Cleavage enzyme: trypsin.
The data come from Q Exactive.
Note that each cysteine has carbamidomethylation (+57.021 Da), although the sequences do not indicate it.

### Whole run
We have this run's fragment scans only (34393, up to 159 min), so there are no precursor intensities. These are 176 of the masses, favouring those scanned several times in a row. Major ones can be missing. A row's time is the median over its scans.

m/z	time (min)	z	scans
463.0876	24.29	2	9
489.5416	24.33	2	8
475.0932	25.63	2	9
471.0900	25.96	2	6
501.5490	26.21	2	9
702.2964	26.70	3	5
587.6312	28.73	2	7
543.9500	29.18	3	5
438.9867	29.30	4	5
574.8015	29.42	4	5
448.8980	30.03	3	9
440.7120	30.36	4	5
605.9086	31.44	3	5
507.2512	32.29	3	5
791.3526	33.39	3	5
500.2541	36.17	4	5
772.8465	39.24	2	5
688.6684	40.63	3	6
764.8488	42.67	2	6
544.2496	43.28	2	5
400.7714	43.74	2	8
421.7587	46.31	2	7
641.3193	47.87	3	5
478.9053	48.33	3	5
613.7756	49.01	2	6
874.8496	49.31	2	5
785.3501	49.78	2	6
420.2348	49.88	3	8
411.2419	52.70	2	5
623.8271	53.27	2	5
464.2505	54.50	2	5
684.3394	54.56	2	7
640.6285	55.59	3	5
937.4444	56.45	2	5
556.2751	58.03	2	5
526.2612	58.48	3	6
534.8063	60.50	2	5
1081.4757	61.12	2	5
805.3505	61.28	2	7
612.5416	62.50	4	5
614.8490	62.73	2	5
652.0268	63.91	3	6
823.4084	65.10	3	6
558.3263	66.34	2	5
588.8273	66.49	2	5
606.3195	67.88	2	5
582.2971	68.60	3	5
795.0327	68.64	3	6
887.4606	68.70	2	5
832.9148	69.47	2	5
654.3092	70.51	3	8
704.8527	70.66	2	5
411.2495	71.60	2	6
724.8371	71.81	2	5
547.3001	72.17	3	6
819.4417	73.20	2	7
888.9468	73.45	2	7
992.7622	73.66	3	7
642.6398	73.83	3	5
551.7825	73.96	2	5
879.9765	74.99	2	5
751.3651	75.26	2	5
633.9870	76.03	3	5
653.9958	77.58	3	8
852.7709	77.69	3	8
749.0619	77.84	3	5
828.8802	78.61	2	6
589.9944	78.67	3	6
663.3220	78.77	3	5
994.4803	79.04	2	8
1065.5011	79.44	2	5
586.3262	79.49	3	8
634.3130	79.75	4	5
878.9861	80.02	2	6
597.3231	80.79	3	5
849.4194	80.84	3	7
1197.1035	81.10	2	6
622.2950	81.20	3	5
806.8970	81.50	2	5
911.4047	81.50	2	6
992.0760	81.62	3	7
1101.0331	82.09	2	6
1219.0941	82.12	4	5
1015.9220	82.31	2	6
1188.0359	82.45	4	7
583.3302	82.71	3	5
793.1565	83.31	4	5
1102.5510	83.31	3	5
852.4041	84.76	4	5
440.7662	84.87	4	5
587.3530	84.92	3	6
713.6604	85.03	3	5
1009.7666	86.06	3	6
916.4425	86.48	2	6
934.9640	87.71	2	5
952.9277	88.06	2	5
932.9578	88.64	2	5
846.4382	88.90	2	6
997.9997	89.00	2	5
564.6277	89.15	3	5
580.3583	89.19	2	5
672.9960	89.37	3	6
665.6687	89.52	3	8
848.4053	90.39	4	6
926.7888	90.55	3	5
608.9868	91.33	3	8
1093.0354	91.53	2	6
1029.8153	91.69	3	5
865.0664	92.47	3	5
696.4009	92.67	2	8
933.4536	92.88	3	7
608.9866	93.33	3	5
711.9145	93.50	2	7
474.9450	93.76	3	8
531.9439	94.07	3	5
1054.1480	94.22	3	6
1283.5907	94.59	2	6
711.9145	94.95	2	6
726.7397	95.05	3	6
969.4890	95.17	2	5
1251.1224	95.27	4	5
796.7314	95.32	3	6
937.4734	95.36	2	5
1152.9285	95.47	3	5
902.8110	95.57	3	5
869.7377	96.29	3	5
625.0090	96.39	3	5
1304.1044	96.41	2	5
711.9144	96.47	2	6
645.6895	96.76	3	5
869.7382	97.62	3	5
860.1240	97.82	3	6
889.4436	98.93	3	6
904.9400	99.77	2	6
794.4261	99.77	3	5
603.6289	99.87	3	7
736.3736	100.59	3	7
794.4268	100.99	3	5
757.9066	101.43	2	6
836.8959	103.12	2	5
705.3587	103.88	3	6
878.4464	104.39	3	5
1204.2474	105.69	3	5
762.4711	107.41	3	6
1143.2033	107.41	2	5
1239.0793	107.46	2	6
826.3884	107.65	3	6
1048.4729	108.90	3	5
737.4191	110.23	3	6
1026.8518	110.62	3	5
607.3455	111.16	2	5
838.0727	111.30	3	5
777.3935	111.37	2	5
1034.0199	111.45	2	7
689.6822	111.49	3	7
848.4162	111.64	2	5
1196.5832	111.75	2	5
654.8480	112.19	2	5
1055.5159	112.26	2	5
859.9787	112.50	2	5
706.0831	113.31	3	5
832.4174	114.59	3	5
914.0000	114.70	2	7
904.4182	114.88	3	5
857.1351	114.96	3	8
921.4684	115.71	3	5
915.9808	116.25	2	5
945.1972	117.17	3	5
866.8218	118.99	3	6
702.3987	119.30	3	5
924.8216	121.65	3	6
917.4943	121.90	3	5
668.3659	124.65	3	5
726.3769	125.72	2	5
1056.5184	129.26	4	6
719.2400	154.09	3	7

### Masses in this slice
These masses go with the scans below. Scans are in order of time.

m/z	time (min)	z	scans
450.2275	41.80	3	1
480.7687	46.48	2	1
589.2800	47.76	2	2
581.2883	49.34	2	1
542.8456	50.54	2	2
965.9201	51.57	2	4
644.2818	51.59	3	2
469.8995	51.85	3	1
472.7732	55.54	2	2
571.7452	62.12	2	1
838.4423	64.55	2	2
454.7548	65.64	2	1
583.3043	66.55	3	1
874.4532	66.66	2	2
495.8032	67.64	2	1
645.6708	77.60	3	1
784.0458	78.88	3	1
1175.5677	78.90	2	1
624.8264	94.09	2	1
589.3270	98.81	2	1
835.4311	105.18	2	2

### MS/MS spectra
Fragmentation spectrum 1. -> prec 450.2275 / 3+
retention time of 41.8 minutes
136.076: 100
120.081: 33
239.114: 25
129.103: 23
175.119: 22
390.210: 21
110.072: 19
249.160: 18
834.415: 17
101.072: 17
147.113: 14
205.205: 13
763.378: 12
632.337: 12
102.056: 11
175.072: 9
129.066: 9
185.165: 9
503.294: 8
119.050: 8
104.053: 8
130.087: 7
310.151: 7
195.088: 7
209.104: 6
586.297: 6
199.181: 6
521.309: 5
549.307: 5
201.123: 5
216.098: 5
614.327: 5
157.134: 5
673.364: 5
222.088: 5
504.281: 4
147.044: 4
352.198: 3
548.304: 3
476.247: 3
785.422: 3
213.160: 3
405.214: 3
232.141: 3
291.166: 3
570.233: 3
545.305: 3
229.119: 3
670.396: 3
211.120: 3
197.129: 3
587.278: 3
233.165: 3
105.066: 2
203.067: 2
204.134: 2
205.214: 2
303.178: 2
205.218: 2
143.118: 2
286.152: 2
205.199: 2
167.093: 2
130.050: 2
Explained peaks:
- Q immonium, 101.072
- E immonium, 102.056
- M immonium, 104.053
- H immonium, 110.072
- Y immonium, 136.076
- y1, 175.119
- internal-IS, 201.123
- internal-HA, 209.104
- internal-TH-CO, 211.120
- internal-SQ, 216.098
- internal-TH, 239.114
- a2, 249.160
- y2-NH3, 286.152
- y2, 303.178
- internal-THA, 310.151
- internal-ITH, 352.198
- y3, 390.210
- y4, 503.294
- b5, 586.297
- y5-H2O, 614.327
- y5, 632.337
- y6, 763.378
- y7, 834.415
Candidate sequences:
1. YITHAMEISQR | 99%

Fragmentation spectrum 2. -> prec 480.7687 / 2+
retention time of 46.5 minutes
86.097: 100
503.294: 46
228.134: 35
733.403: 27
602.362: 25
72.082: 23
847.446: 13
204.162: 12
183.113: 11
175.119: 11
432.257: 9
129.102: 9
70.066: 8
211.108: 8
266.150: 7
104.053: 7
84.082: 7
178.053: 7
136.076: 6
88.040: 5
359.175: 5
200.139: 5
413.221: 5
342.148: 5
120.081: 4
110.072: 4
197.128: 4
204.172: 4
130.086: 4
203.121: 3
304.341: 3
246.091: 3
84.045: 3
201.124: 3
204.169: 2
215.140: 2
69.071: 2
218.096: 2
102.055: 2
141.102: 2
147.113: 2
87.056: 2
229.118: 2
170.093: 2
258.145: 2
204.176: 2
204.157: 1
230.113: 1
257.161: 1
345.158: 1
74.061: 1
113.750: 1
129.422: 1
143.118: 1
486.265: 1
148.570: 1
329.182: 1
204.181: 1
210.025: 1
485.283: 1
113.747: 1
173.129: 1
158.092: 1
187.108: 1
Explained peaks:
- V immonium, 72.082
- L/I immonium, 86.097
- N immonium, 87.056
- M immonium, 104.053
- y1-NH3, 158.092
- y1, 175.119
- a2, 200.139
- b2-NH3, 211.108
- internal-NM-CO, 218.096
- b2, 228.134
- internal-ASA, 230.113
- internal-NM, 246.091
- y2-NH3, 257.161
- internal-VAS, 258.145
- internal-VASA, 329.182
- b3-NH3, 342.148
- internal-NMV, 345.158
- b3, 359.175
- y4, 432.257
- y5-H2O, 485.283
- y5-NH3, 486.265
- y5, 503.294
- y6, 602.362
- y7, 733.403
- y8, 847.446
Candidate sequences:
1. INMVASAVR | 98%

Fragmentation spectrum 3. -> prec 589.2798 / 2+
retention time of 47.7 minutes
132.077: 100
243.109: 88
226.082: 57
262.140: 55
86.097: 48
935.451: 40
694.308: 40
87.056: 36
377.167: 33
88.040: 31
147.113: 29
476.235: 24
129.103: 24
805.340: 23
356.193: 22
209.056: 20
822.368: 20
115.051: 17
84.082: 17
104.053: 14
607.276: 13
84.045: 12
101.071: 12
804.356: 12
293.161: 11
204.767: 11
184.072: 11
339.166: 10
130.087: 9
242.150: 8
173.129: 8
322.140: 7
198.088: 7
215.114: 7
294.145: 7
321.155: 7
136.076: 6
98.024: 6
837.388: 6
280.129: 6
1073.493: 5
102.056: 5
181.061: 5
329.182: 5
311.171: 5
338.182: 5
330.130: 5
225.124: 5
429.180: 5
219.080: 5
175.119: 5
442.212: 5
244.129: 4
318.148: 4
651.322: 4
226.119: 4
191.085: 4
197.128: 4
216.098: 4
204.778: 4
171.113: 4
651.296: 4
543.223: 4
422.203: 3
Explained peaks:
- Q-NH3 immonium, 84.045
- K-NH3 immonium, 84.082
- L/I immonium, 86.097
- a1, 87.056
- D immonium, 88.040
- Q immonium, 101.071
- M immonium, 104.053
- y1-H2O, 129.103
- y1-NH3, 130.087
- y1, 147.113
- internal-SM-CO, 191.085
- internal-QS-H2O, 198.088
- a2, 215.114
- internal-QS, 216.098
- internal-SM, 219.080
- b2-NH3, 226.082
- internal-QL, 242.150
- b2, 243.109
- y2-H2O, 244.129
- y2, 262.140
- internal-LQS-H2O, 311.171
- internal-SMV, 318.148
- internal-LQS, 329.182
- internal-VDD, 330.130
- b3-H2O, 338.182
- b3-NH3, 339.166
- b3, 356.193
- y3, 377.167
- y4, 476.235
- y5, 607.276
- y6, 694.308
- y7-H2O, 804.356
- y7-NH3, 805.340
- y7, 822.368
- y8, 935.451
Candidate sequences:
1. NQLQSMVDDK | 99%

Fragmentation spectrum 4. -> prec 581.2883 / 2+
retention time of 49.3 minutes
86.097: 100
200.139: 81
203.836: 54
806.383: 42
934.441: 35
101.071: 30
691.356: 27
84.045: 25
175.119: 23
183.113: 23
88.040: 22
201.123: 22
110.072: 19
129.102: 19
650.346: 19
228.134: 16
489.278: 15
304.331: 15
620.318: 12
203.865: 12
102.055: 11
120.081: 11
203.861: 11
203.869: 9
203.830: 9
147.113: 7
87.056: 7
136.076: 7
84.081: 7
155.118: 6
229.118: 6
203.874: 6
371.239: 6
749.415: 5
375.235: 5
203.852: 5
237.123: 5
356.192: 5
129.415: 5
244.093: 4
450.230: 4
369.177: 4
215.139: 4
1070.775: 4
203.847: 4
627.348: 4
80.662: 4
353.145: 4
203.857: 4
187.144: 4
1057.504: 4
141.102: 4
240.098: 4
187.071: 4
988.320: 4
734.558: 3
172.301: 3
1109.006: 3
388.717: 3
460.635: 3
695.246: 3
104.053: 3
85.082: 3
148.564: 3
Explained peaks:
- Q-NH3 immonium, 84.045
- L/I immonium, 86.097
- a1, 87.056
- D immonium, 88.040
- Q immonium, 101.071
- M immonium, 104.053
- y1, 175.119
- internal-VT-H2O, 183.113
- internal-DA, 187.071
- a2, 200.139
- internal-VT, 201.123
- b2, 228.134
- internal-QD, 244.093
- b3, 356.192
- y3, 375.235
- y4, 489.278
- y5, 620.318
- y6, 691.356
- y7, 806.383
- y8, 934.441
Candidate sequences:
1. NLQDAMNVTR | 99%

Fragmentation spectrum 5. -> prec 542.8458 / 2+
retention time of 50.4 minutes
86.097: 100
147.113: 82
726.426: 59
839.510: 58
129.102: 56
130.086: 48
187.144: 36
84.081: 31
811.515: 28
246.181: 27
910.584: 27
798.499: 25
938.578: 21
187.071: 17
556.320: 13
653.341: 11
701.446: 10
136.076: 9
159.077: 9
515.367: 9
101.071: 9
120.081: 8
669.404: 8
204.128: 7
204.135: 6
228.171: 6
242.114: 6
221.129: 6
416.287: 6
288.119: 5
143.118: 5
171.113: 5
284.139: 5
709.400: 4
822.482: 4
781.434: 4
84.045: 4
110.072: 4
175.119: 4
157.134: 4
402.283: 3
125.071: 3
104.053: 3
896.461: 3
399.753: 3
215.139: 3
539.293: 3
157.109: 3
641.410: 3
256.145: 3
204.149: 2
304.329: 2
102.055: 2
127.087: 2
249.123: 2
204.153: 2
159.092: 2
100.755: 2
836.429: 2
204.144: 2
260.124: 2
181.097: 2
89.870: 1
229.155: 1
Explained peaks:
- Q-NH3 immonium, 84.045
- K-NH3 immonium, 84.081
- L/I immonium, 86.097
- Q immonium, 101.071
- y1-H2O, 129.102
- y1-NH3, 130.086
- internal-VA-CO, 143.118
- y1, 147.113
- internal-SA, 159.077
- internal-VA, 171.113
- y2-H2O, 228.171
- y2-NH3, 229.155
- y2, 246.181
- y4, 416.287
- b5-NH3, 539.293
- b5, 556.320
- a6, 641.410
- b6, 669.404
- a8, 811.515
- b8-NH3, 822.482
- b8, 839.510
- a9, 910.584
- b9, 938.578
Candidate sequences:
1. RQISALVAVK | 60%
2. none of these | 40%

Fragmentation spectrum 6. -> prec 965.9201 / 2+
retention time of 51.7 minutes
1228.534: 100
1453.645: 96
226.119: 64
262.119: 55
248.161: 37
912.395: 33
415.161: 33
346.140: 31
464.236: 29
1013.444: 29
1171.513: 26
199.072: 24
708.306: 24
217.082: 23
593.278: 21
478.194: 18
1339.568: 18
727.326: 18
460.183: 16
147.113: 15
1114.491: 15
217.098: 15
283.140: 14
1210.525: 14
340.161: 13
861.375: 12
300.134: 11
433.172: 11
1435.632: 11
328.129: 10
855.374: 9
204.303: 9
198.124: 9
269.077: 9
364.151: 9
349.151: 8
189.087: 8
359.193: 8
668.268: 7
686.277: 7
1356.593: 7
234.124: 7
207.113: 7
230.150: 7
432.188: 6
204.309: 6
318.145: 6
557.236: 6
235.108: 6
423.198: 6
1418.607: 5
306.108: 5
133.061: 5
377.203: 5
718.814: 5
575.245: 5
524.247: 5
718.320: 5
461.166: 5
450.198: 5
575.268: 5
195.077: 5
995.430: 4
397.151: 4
Explained peaks:
- y1, 147.113
- a2, 189.087
- internal-PQ-CO, 198.124
- b2-H2O, 199.072
- internal-SF-CO, 207.113
- b2, 217.082
- internal-SF-H2O, 217.098
- internal-PQ, 226.119
- y2-H2O, 230.150
- internal-FN-CO, 234.124
- internal-SF, 235.108
- y2, 248.161
- internal-FN, 262.119
- internal-PQG, 283.140
- internal-NPQ, 340.161
- b3-H2O, 346.140
- internal-SFN, 349.151
- y3-H2O, 359.193
- b3, 364.151
- y3, 377.203
- a4, 450.198
- b4-H2O, 460.183
- b4-NH3, 461.166
- y4, 464.236
- b4, 478.194
- b5-H2O, 557.236
- b5, 575.245
- y5-H2O, 575.268
- y5, 593.278
- b6-NH3, 686.277
- y6, 708.306
- y14-H2O^2, 718.320
- y14-NH3^2, 718.814
- y14^2, 727.326
- y7, 855.374
- y8, 912.395
- y9-H2O, 995.430
- y9, 1013.444
- y10, 1114.491
- y11, 1171.513
- y12-H2O, 1210.525
- y12, 1228.534
- y13-NH3, 1339.568
- y13, 1356.593
- y14-H2O, 1435.632
- y14, 1453.645
Candidate sequences:
1. ESFNPQGGTTGFDESETK | 99%

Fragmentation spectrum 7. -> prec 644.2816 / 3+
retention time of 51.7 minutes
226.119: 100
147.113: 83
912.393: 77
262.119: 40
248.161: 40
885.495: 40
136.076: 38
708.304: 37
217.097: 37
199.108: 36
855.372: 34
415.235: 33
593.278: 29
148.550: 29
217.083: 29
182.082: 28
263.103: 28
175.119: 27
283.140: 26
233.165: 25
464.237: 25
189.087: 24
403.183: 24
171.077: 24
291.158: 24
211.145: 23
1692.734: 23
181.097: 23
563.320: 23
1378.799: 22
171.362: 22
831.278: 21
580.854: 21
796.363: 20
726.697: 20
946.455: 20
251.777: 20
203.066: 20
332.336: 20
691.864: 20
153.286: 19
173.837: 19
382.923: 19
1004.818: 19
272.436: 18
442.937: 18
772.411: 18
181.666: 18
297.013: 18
The same neutral mass as scan 6, at another charge and at about the same time. Shared peaks include scan 6's b2, y1, y2, y4, y5, y6, y7 and y8.
Explained peaks:
- y1, 147.113
- a2, 189.087
- b2, 217.083
- y2, 248.161
- internal-PQG, 283.140
- y4, 464.237
- y5, 593.278
- y6, 708.304
- y7, 855.372
- y8, 912.393
Candidate sequences:
1. ESFNPQGGTTGFDESETK | 90%

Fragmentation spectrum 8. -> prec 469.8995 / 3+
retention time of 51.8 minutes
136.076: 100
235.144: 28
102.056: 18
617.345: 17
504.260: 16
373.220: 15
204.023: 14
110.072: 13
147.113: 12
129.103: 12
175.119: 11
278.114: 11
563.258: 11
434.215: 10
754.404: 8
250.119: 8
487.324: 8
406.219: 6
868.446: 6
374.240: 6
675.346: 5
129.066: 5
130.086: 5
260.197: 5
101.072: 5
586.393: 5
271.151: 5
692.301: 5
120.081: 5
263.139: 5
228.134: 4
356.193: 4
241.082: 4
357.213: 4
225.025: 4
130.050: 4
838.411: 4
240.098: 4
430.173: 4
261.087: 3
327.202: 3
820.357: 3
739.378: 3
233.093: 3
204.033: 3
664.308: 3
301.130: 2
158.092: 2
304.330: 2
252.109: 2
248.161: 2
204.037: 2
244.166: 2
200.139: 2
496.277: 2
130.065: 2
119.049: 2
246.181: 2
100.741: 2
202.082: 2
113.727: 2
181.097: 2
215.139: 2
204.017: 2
Explained peaks:
- H immonium, 110.072
- Y immonium, 136.076
- y1-NH3, 158.092
- y1, 175.119
- a2, 235.144
- internal-NY-CO, 250.119
- internal-NH, 252.109
- b2, 263.139
- internal-NY, 278.114
- y3-NH3, 356.193
- y3, 373.220
- y4, 504.260
- y5, 617.345
- y6, 754.404
- y7, 868.446
Candidate sequences:
1. YVNYNHIMPTR | 98%
Likely also present: RNYEEQVINLK, charge 3, m/z 469.25; its peaks: y1 147.113, y2 260.197, b2 271.151, y3 374.240, b3 434.215, y4 487.324, b4 563.258, y5 586.393, b5 692.301, b6 820.357

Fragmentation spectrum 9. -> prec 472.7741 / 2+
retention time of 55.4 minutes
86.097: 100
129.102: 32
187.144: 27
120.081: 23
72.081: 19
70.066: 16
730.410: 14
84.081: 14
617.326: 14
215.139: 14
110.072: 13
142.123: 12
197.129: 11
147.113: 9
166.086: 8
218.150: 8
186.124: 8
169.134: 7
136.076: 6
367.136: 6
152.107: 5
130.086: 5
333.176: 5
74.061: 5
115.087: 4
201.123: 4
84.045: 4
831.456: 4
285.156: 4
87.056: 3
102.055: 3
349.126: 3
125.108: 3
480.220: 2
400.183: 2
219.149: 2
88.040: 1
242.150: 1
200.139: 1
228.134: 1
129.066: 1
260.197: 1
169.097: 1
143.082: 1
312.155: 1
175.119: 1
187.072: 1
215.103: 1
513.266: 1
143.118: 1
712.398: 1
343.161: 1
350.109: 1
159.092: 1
Explained peaks:
- T immonium, 74.061
- K-NH3 immonium, 84.081
- L/I immonium, 86.097
- N immonium, 87.056
- D immonium, 88.040
- y1-H2O, 129.102
- y1-NH3, 130.086
- y1, 147.113
- internal-DA, 187.072
- a2, 187.144
- b2-H2O, 197.129
- y2-H2O, 200.139
- y2-NH3, 201.123
- b2, 215.139
- y2, 218.150
- internal-NL, 228.134
- internal-LGN, 285.156
- y3, 333.176
- internal-NLD, 343.161
- internal-GNLD, 400.183
- y6, 617.326
- y7-H2O, 712.398
- y7, 730.410
- y8, 831.456
Candidate sequences:
1. LTLGNLDAK | 99%

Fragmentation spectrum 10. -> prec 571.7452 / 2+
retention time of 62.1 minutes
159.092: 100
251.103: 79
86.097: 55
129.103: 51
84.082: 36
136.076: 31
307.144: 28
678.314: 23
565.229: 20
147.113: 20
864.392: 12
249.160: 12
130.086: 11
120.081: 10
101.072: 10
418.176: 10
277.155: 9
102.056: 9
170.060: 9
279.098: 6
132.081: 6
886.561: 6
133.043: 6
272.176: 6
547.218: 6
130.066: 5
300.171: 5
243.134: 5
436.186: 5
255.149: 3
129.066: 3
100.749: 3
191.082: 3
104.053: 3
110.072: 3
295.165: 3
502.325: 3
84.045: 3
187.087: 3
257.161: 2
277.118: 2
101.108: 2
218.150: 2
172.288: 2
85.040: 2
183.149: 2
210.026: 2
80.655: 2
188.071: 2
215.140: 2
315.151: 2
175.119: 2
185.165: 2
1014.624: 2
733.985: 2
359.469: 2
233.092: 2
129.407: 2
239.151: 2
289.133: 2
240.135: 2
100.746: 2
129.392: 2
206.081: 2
Explained peaks:
- E-H2O immonium, 84.045
- K-NH3 immonium, 84.082
- L/I immonium, 86.097
- K immonium, 101.108
- E immonium, 102.056
- y1-H2O, 129.103
- y1-NH3, 130.086
- C(cam) immonium, 133.043
- Y immonium, 136.076
- y1, 147.113
- W immonium, 159.092
- internal-LE-CO, 215.140
- internal-LE, 243.134
- a2, 251.103
- internal-WL-CO, 272.176
- b2, 279.098
- y2-H2O, 289.133
- internal-WL, 300.171
- y2, 307.144
- y3-H2O, 418.176
- y3, 436.186
- y4-H2O, 547.218
- y4, 565.229
- y5, 678.314
- y6, 864.392
Candidate sequences:
1. DYWLEECK | 99%

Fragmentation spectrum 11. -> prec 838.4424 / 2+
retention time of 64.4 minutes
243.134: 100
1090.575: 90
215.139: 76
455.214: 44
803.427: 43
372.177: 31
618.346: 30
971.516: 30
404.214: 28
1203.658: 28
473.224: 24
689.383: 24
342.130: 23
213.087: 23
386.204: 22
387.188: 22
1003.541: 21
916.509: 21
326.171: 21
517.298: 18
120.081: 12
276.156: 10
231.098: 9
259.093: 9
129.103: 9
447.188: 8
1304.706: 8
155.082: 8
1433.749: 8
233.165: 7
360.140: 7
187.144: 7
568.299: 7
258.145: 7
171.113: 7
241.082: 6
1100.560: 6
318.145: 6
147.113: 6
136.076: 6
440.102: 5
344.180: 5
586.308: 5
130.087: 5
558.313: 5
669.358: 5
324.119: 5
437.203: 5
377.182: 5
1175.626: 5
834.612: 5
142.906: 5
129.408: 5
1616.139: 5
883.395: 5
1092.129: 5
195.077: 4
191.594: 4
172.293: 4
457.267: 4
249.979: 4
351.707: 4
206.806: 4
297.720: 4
Explained peaks:
- y1-H2O, 129.103
- y1-NH3, 130.087
- y1, 147.113
- internal-ET-H2O, 213.087
- a2, 215.139
- internal-ET, 231.098
- internal-EE-H2O, 241.082
- b2, 243.134
- y2-H2O, 258.145
- internal-EE, 259.093
- y2, 276.156
- internal-EET-H2O, 342.130
- a3, 344.180
- internal-EET, 360.140
- b3, 372.177
- y3-H2O, 386.204
- y3-NH3, 387.188
- y3, 404.214
- b4-H2O, 455.214
- b4, 473.224
- y4, 517.298
- a5, 558.313
- b5-H2O, 568.299
- b5, 586.308
- y5, 618.346
- y6, 689.383
- y7, 803.427
- y8, 916.509
- y9, 1003.541
- y10, 1090.575
- y11, 1203.658
- y12, 1304.706
- y13, 1433.749
Candidate sequences:
1. LEETISSLNATIQEK | 99%

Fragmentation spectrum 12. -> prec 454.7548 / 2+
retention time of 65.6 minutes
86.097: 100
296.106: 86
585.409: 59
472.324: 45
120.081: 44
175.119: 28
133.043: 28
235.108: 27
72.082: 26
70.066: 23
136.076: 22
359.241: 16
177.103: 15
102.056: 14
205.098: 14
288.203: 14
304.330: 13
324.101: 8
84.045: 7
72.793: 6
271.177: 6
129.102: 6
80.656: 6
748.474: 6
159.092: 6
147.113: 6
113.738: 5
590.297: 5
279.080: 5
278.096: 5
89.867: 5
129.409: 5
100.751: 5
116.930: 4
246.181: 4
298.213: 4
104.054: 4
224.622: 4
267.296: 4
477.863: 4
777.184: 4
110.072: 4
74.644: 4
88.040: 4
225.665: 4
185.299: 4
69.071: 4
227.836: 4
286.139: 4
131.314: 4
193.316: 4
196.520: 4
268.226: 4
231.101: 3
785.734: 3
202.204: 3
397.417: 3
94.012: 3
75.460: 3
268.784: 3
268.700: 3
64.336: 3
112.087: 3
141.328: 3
Explained peaks:
- L/I immonium, 86.097
- R-NH3 immonium, 112.087
- a1, 133.043
- Y immonium, 136.076
- y1, 175.119
- y2-NH3, 271.177
- y2, 288.203
- a2, 296.106
- internal-ILA, 298.213
- b2, 324.101
- y3, 359.241
- y4, 472.324
- y5, 585.409
- y6, 748.474
Candidate sequences:
1. CYILALR | 99%

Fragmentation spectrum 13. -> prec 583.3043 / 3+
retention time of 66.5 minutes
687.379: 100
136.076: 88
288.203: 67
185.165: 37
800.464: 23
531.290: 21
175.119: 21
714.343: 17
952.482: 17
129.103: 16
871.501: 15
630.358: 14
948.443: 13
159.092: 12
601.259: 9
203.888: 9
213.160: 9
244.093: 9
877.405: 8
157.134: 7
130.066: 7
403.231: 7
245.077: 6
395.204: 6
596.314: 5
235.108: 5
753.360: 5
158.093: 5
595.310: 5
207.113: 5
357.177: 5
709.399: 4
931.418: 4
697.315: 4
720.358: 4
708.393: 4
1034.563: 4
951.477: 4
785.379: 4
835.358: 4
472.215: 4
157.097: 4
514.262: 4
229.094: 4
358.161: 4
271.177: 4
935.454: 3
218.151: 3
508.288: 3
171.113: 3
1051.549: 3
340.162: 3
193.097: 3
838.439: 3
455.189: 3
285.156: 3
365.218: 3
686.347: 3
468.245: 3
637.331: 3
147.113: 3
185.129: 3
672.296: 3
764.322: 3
Explained peaks:
- internal-GV-CO, 129.103
- Y immonium, 136.076
- internal-GV, 157.097
- internal-AI-CO, 157.134
- y1-NH3, 158.093
- internal-IG, 171.113
- y1, 175.119
- internal-AI, 185.129
- internal-YA-CO, 207.113
- b2, 229.094
- internal-YA, 235.108
- internal-QD, 244.093
- internal-DE, 245.077
- y2-NH3, 271.177
- internal-GVQ, 285.156
- y2, 288.203
- b3-NH3, 340.162
- internal-QDL, 357.177
- internal-DEI, 358.161
- y3, 403.231
- b4-NH3, 455.189
- b4, 472.215
- y4-NH3, 514.262
- y4, 531.290
- b5, 601.259
- y5, 630.358
- a6, 686.347
- y6, 687.379
- b6-NH3, 697.315
- b6, 714.343
- y7, 800.464
- y8, 871.501
- b7, 877.405
- b8-NH3, 931.418
- b8, 948.443
- y9, 1034.563
Candidate sequences:
1. NNKDEIYAIGVQDLR | 99%

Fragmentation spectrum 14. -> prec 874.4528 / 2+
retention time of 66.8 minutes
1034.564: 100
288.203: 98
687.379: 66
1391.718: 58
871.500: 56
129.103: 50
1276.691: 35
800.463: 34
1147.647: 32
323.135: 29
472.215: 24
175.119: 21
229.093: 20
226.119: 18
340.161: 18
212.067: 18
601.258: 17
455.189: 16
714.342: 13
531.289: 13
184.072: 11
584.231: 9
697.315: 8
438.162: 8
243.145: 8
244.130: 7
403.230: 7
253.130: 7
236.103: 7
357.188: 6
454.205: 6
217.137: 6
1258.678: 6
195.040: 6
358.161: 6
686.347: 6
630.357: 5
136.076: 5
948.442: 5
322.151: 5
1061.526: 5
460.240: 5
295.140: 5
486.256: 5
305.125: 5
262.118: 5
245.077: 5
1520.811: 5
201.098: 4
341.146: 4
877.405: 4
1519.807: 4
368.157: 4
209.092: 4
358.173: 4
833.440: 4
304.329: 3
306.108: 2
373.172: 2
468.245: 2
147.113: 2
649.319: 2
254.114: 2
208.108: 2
The same neutral mass as scan 13, at another charge and at about the same time. The peaks in common include that scan's y2, y3, y4, y5, y6, y7, y8 and y9.
Explained peaks:
- Y immonium, 136.076
- y1, 175.119
- a2, 201.098
- b2-NH3, 212.067
- b2, 229.093
- internal-NK, 243.145
- internal-KD, 244.130
- internal-DE, 245.077
- y2, 288.203
- b3-NH3, 340.161
- b3, 357.188
- internal-DEI, 358.161
- internal-NKD, 358.173
- internal-KDE, 373.172
- y3, 403.230
- b4-H2O, 454.205
- b4-NH3, 455.189
- b4, 472.215
- internal-KDEI, 486.256
- y4, 531.289
- b5-NH3, 584.231
- b5, 601.258
- y5, 630.357
- a6, 686.347
- y6, 687.379
- b6-NH3, 697.315
- b6, 714.342
- y7, 800.463
- y8, 871.500
- b7, 877.405
- b8, 948.442
- y9, 1034.564
- b9, 1061.526
- y10, 1147.647
- y11-H2O, 1258.678
- y11, 1276.691
- y12, 1391.718
- y13, 1519.807
- y13 M+1, 1520.811
Candidate sequences:
1. NNKDEIYAIGVQDLR | 99%

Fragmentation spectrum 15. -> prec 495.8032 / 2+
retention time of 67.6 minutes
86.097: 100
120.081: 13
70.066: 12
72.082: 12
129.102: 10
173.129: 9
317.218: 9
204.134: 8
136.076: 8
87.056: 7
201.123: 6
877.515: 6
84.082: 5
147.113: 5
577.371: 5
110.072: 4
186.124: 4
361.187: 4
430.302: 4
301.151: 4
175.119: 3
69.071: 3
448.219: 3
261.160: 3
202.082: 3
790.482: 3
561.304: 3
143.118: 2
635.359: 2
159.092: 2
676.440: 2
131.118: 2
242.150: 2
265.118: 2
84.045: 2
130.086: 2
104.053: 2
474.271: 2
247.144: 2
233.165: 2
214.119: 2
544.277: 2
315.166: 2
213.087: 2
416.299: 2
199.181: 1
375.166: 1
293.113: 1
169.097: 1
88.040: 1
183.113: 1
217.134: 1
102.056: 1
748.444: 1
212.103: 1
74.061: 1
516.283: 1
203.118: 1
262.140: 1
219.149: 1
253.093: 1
Explained peaks:
- V immonium, 72.082
- K-NH3 immonium, 84.082
- L/I immonium, 86.097
- N immonium, 87.056
- F immonium, 120.081
- y1-H2O, 129.102
- y1-NH3, 130.086
- y1, 147.113
- a2, 173.129
- b2-H2O, 183.113
- y2-H2O, 186.124
- b2, 201.123
- internal-SN, 202.082
- y2, 204.134
- internal-NV, 214.119
- internal-VF-CO, 219.149
- internal-FI-CO, 233.165
- internal-VF, 247.144
- internal-FI, 261.160
- internal-SNV, 301.151
- b3, 315.166
- y3, 317.218
- internal-NVF, 361.187
- y4, 430.302
- internal-SNVF, 448.219
- internal-NVFI, 474.271
- b5-NH3, 544.277
- b5, 561.304
- y5, 577.371
- y6, 676.440
- y7, 790.482
- y8, 877.515
Candidate sequences:
1. ISNVFIIGK | 99%

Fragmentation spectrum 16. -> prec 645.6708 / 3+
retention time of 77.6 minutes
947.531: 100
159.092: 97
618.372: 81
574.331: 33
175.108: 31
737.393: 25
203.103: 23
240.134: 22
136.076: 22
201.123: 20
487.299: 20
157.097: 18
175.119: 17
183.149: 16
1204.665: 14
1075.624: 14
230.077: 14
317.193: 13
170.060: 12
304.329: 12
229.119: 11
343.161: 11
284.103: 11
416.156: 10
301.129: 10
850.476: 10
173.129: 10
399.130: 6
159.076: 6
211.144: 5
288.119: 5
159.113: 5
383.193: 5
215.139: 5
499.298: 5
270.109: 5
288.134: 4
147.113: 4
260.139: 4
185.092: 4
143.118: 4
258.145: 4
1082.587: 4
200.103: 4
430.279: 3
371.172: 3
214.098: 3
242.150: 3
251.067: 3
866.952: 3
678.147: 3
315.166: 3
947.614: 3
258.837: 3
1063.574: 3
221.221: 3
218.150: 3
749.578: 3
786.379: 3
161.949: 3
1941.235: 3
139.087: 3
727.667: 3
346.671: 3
Explained peaks:
- Y immonium, 136.076
- W immonium, 159.092
- a2, 175.108
- y1, 175.119
- internal-PL-CO, 183.149
- b2-H2O, 185.092
- internal-DL-CO, 201.123
- b2, 203.103
- internal-PL, 211.144
- internal-DL, 229.119
- internal-ND, 230.077
- internal-EK-H2O, 240.134
- internal-GLA, 242.150
- internal-EK, 258.145
- internal-TW-CO, 260.139
- internal-TW, 288.134
- internal-WN, 301.129
- y3, 317.193
- internal-NDL, 343.161
- b3-H2O, 371.172
- internal-WND, 416.156
- y4, 430.279
- y5, 487.299
- y6, 574.331
- y7, 737.393
- y8, 850.476
- y15^2, 866.952
- y9, 947.531
- y10, 1075.624
- y11, 1204.665
Candidate sequences:
1. TTWNDLEKPLYSGLAAR | 99%

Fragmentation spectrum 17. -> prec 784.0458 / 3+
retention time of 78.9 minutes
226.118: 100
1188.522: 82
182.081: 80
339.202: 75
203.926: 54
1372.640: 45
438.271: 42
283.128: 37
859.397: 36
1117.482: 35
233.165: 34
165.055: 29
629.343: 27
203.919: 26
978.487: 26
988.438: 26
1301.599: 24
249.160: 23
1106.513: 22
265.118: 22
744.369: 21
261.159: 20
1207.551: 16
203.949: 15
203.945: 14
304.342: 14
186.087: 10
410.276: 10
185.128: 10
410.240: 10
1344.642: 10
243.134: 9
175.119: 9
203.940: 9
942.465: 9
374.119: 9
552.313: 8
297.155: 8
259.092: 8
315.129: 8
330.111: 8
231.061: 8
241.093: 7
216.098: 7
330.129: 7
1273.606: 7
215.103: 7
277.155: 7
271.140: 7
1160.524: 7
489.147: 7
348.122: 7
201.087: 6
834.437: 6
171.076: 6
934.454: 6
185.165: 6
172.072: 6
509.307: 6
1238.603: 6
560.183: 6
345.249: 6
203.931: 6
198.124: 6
Explained peaks:
- y1, 182.081
- y2-H2O, 265.118
- internal-VNG, 271.140
- y2, 283.128
- internal-APQ, 297.155
- internal-VDD, 330.129
- internal-PQI, 339.202
- internal-DEE, 374.119
- internal-LAPQ, 410.240
- internal-PQIV, 438.271
- internal-DDEE, 489.147
- internal-PQIVN, 552.313
- b5, 629.343
- b6, 744.369
- b7, 859.397
- y9, 978.487
- b8, 988.438
- b9, 1117.482
- a10, 1160.524
- b10, 1188.522
- a11, 1273.606
- b11, 1301.599
- a12, 1344.642
- b12, 1372.640
Candidate sequences:
1. MRELVDDEEALAPQIVNGSTY | 99%

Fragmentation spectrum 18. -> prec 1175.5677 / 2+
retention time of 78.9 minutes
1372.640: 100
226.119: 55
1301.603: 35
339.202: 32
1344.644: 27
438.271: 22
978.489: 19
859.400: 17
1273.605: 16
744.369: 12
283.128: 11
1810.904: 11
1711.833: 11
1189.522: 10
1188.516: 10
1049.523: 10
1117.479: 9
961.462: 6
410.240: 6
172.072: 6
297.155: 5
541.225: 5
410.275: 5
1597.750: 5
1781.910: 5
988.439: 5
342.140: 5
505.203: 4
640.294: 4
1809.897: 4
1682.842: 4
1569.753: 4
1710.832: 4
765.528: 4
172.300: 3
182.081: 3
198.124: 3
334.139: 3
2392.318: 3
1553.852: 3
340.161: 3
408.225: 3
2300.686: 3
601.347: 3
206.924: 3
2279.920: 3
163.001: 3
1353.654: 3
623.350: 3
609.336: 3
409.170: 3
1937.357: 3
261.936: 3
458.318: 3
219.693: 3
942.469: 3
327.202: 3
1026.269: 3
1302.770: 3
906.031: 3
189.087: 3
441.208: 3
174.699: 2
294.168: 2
The same neutral mass as scan 17, at another charge and at about the same time. Shared peaks include scan 17's b8, b9, b10, b11, b12, y1, y2 and y9.
Explained peaks:
- internal-NG, 172.072
- y1, 182.081
- internal-ST, 189.087
- internal-PQ-CO, 198.124
- internal-PQ, 226.119
- y2, 283.128
- internal-APQ, 297.155
- internal-IVN, 327.202
- internal-PQI, 339.202
- y4-H2O, 409.170
- internal-LAPQ, 410.240
- internal-PQIV, 438.271
- y5, 541.225
- internal-PQIVNG, 609.336
- y6, 640.294
- b6, 744.369
- b7, 859.400
- y9-NH3, 961.462
- y9, 978.489
- b8, 988.439
- y10, 1049.523
- b9, 1117.479
- b10, 1188.516
- b10 M+1, 1189.522
- a11, 1273.605
- b11, 1301.603
- a12, 1344.644
- b12, 1372.640
- a14, 1569.753
- b14, 1597.750
- a15, 1682.842
- b15, 1710.832
- a16, 1781.910
- b16, 1809.897
Candidate sequences:
1. MRELVDDEEALAPQIVNGSTY | 99%

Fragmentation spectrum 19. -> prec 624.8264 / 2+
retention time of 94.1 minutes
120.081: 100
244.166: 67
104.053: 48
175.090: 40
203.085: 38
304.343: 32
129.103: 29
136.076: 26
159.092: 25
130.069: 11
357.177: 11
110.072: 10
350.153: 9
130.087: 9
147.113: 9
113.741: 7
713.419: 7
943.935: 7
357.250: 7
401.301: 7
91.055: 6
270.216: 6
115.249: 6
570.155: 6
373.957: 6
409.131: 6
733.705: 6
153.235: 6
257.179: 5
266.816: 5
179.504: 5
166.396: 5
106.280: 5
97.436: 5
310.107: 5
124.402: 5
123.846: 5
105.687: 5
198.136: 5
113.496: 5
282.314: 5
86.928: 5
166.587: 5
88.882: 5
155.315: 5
Explained peaks:
- M immonium, 104.053
- F immonium, 120.081
- y1-H2O, 129.103
- y1-NH3, 130.087
- y1, 147.113
- W immonium, 159.092
- a2, 175.090
- b2, 203.085
- y2, 244.166
- b3, 350.153
- internal-NEL, 357.177
- y3, 357.250
- y6, 713.419
Candidate sequences:
1. MAFWNELLPK | 99%

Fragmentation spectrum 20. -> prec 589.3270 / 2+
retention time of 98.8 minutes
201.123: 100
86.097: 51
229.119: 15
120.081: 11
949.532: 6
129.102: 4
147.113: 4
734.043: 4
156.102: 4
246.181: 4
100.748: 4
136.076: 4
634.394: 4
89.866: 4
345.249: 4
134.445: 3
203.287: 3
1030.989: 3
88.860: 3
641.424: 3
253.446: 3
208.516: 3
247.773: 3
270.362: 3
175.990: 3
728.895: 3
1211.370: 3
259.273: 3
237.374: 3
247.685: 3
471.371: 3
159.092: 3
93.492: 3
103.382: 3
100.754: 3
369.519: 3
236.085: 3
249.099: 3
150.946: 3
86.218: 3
Explained peaks:
- L/I immonium, 86.097
- F immonium, 120.081
- y1-H2O, 129.102
- y1, 147.113
- a2, 201.123
- b2, 229.119
- y2, 246.181
- y3, 345.249
- y6, 634.394
- y9, 949.532
Candidate sequences:
1. DISDLFAAVVK | 65%
2. none of these | 35%

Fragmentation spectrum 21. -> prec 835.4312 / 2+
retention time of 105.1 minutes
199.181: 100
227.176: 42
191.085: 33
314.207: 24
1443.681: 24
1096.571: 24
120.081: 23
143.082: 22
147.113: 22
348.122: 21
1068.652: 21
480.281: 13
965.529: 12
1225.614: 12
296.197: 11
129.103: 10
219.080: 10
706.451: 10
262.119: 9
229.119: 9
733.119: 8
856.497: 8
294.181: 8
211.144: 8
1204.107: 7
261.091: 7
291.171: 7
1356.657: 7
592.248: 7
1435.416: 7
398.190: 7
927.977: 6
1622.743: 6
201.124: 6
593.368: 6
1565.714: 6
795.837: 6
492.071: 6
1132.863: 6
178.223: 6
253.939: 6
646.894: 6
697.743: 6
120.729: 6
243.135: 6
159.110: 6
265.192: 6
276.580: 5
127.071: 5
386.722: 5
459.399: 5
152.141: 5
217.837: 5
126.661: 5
Explained peaks:
- F immonium, 120.081
- y1-H2O, 129.103
- y1, 147.113
- internal-SM-CO, 191.085
- a2, 199.181
- internal-IS, 201.124
- internal-SM, 219.080
- b2, 227.176
- internal-DI, 229.119
- internal-ME, 261.091
- y2, 294.181
- b3-H2O, 296.197
- b3, 314.207
- internal-SME, 348.122
- y4, 480.281
- y5, 593.368
- y6, 706.451
- y9, 965.529
- y10, 1096.571
- y11, 1225.614
- y12, 1356.657
- y13, 1443.681
Candidate sequences:
1. IISMEMGSDILSVFK | 99%

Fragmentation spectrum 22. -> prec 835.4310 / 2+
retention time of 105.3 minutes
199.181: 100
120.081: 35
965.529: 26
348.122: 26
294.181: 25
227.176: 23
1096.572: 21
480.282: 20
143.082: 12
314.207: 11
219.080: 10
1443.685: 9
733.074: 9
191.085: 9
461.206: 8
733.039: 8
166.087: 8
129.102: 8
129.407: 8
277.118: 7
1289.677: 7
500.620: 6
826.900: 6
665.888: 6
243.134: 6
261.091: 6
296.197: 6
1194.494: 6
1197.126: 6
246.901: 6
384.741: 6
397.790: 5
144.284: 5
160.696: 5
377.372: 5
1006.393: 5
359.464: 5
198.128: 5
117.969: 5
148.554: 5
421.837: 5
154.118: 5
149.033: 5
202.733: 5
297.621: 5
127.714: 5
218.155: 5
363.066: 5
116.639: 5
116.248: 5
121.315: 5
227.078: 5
The same precursor as scan 21 and at about the same time. Shared peaks include that scan's b2, b3, y2, y4, y9, y10 and y13.
Explained peaks:
- F immonium, 120.081
- y1-H2O, 129.102
- internal-SM-CO, 191.085
- a2, 199.181
- internal-SM, 219.080
- b2, 227.176
- internal-ME, 261.091
- y2, 294.181
- b3-H2O, 296.197
- b3, 314.207
- internal-SME, 348.122
- internal-ISME, 461.206
- y4, 480.282
- y9, 965.529
- y10, 1096.572
- y13, 1443.685
Candidate sequences:
1. IISMEMGSDILSVFK | 90%

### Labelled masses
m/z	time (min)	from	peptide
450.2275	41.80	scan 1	YITHAMEISQR
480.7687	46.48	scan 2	INMVASAVR
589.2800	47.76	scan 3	NQLQSMVDDK
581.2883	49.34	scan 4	NLQDAMNVTR
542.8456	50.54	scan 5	RQISALVAVK (uncertain)
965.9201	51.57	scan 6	ESFNPQGGTTGFDESETK
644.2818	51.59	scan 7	ESFNPQGGTTGFDESETK
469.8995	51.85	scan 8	YVNYNHIMPTR
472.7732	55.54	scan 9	LTLGNLDAK
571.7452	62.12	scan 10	DYWLEECK
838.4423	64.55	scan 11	LEETISSLNATIQEK
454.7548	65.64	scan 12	CYILALR
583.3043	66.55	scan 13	NNKDEIYAIGVQDLR
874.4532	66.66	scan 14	NNKDEIYAIGVQDLR
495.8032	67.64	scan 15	ISNVFIIGK
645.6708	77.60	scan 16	TTWNDLEKPLYSGLAAR
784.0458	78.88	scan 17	MRELVDDEEALAPQIVNGSTY
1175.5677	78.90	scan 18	MRELVDDEEALAPQIVNGSTY
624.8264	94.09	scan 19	MAFWNELLPK
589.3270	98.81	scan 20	DISDLFAAVVK (uncertain)
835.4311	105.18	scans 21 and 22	IISMEMGSDILSVFK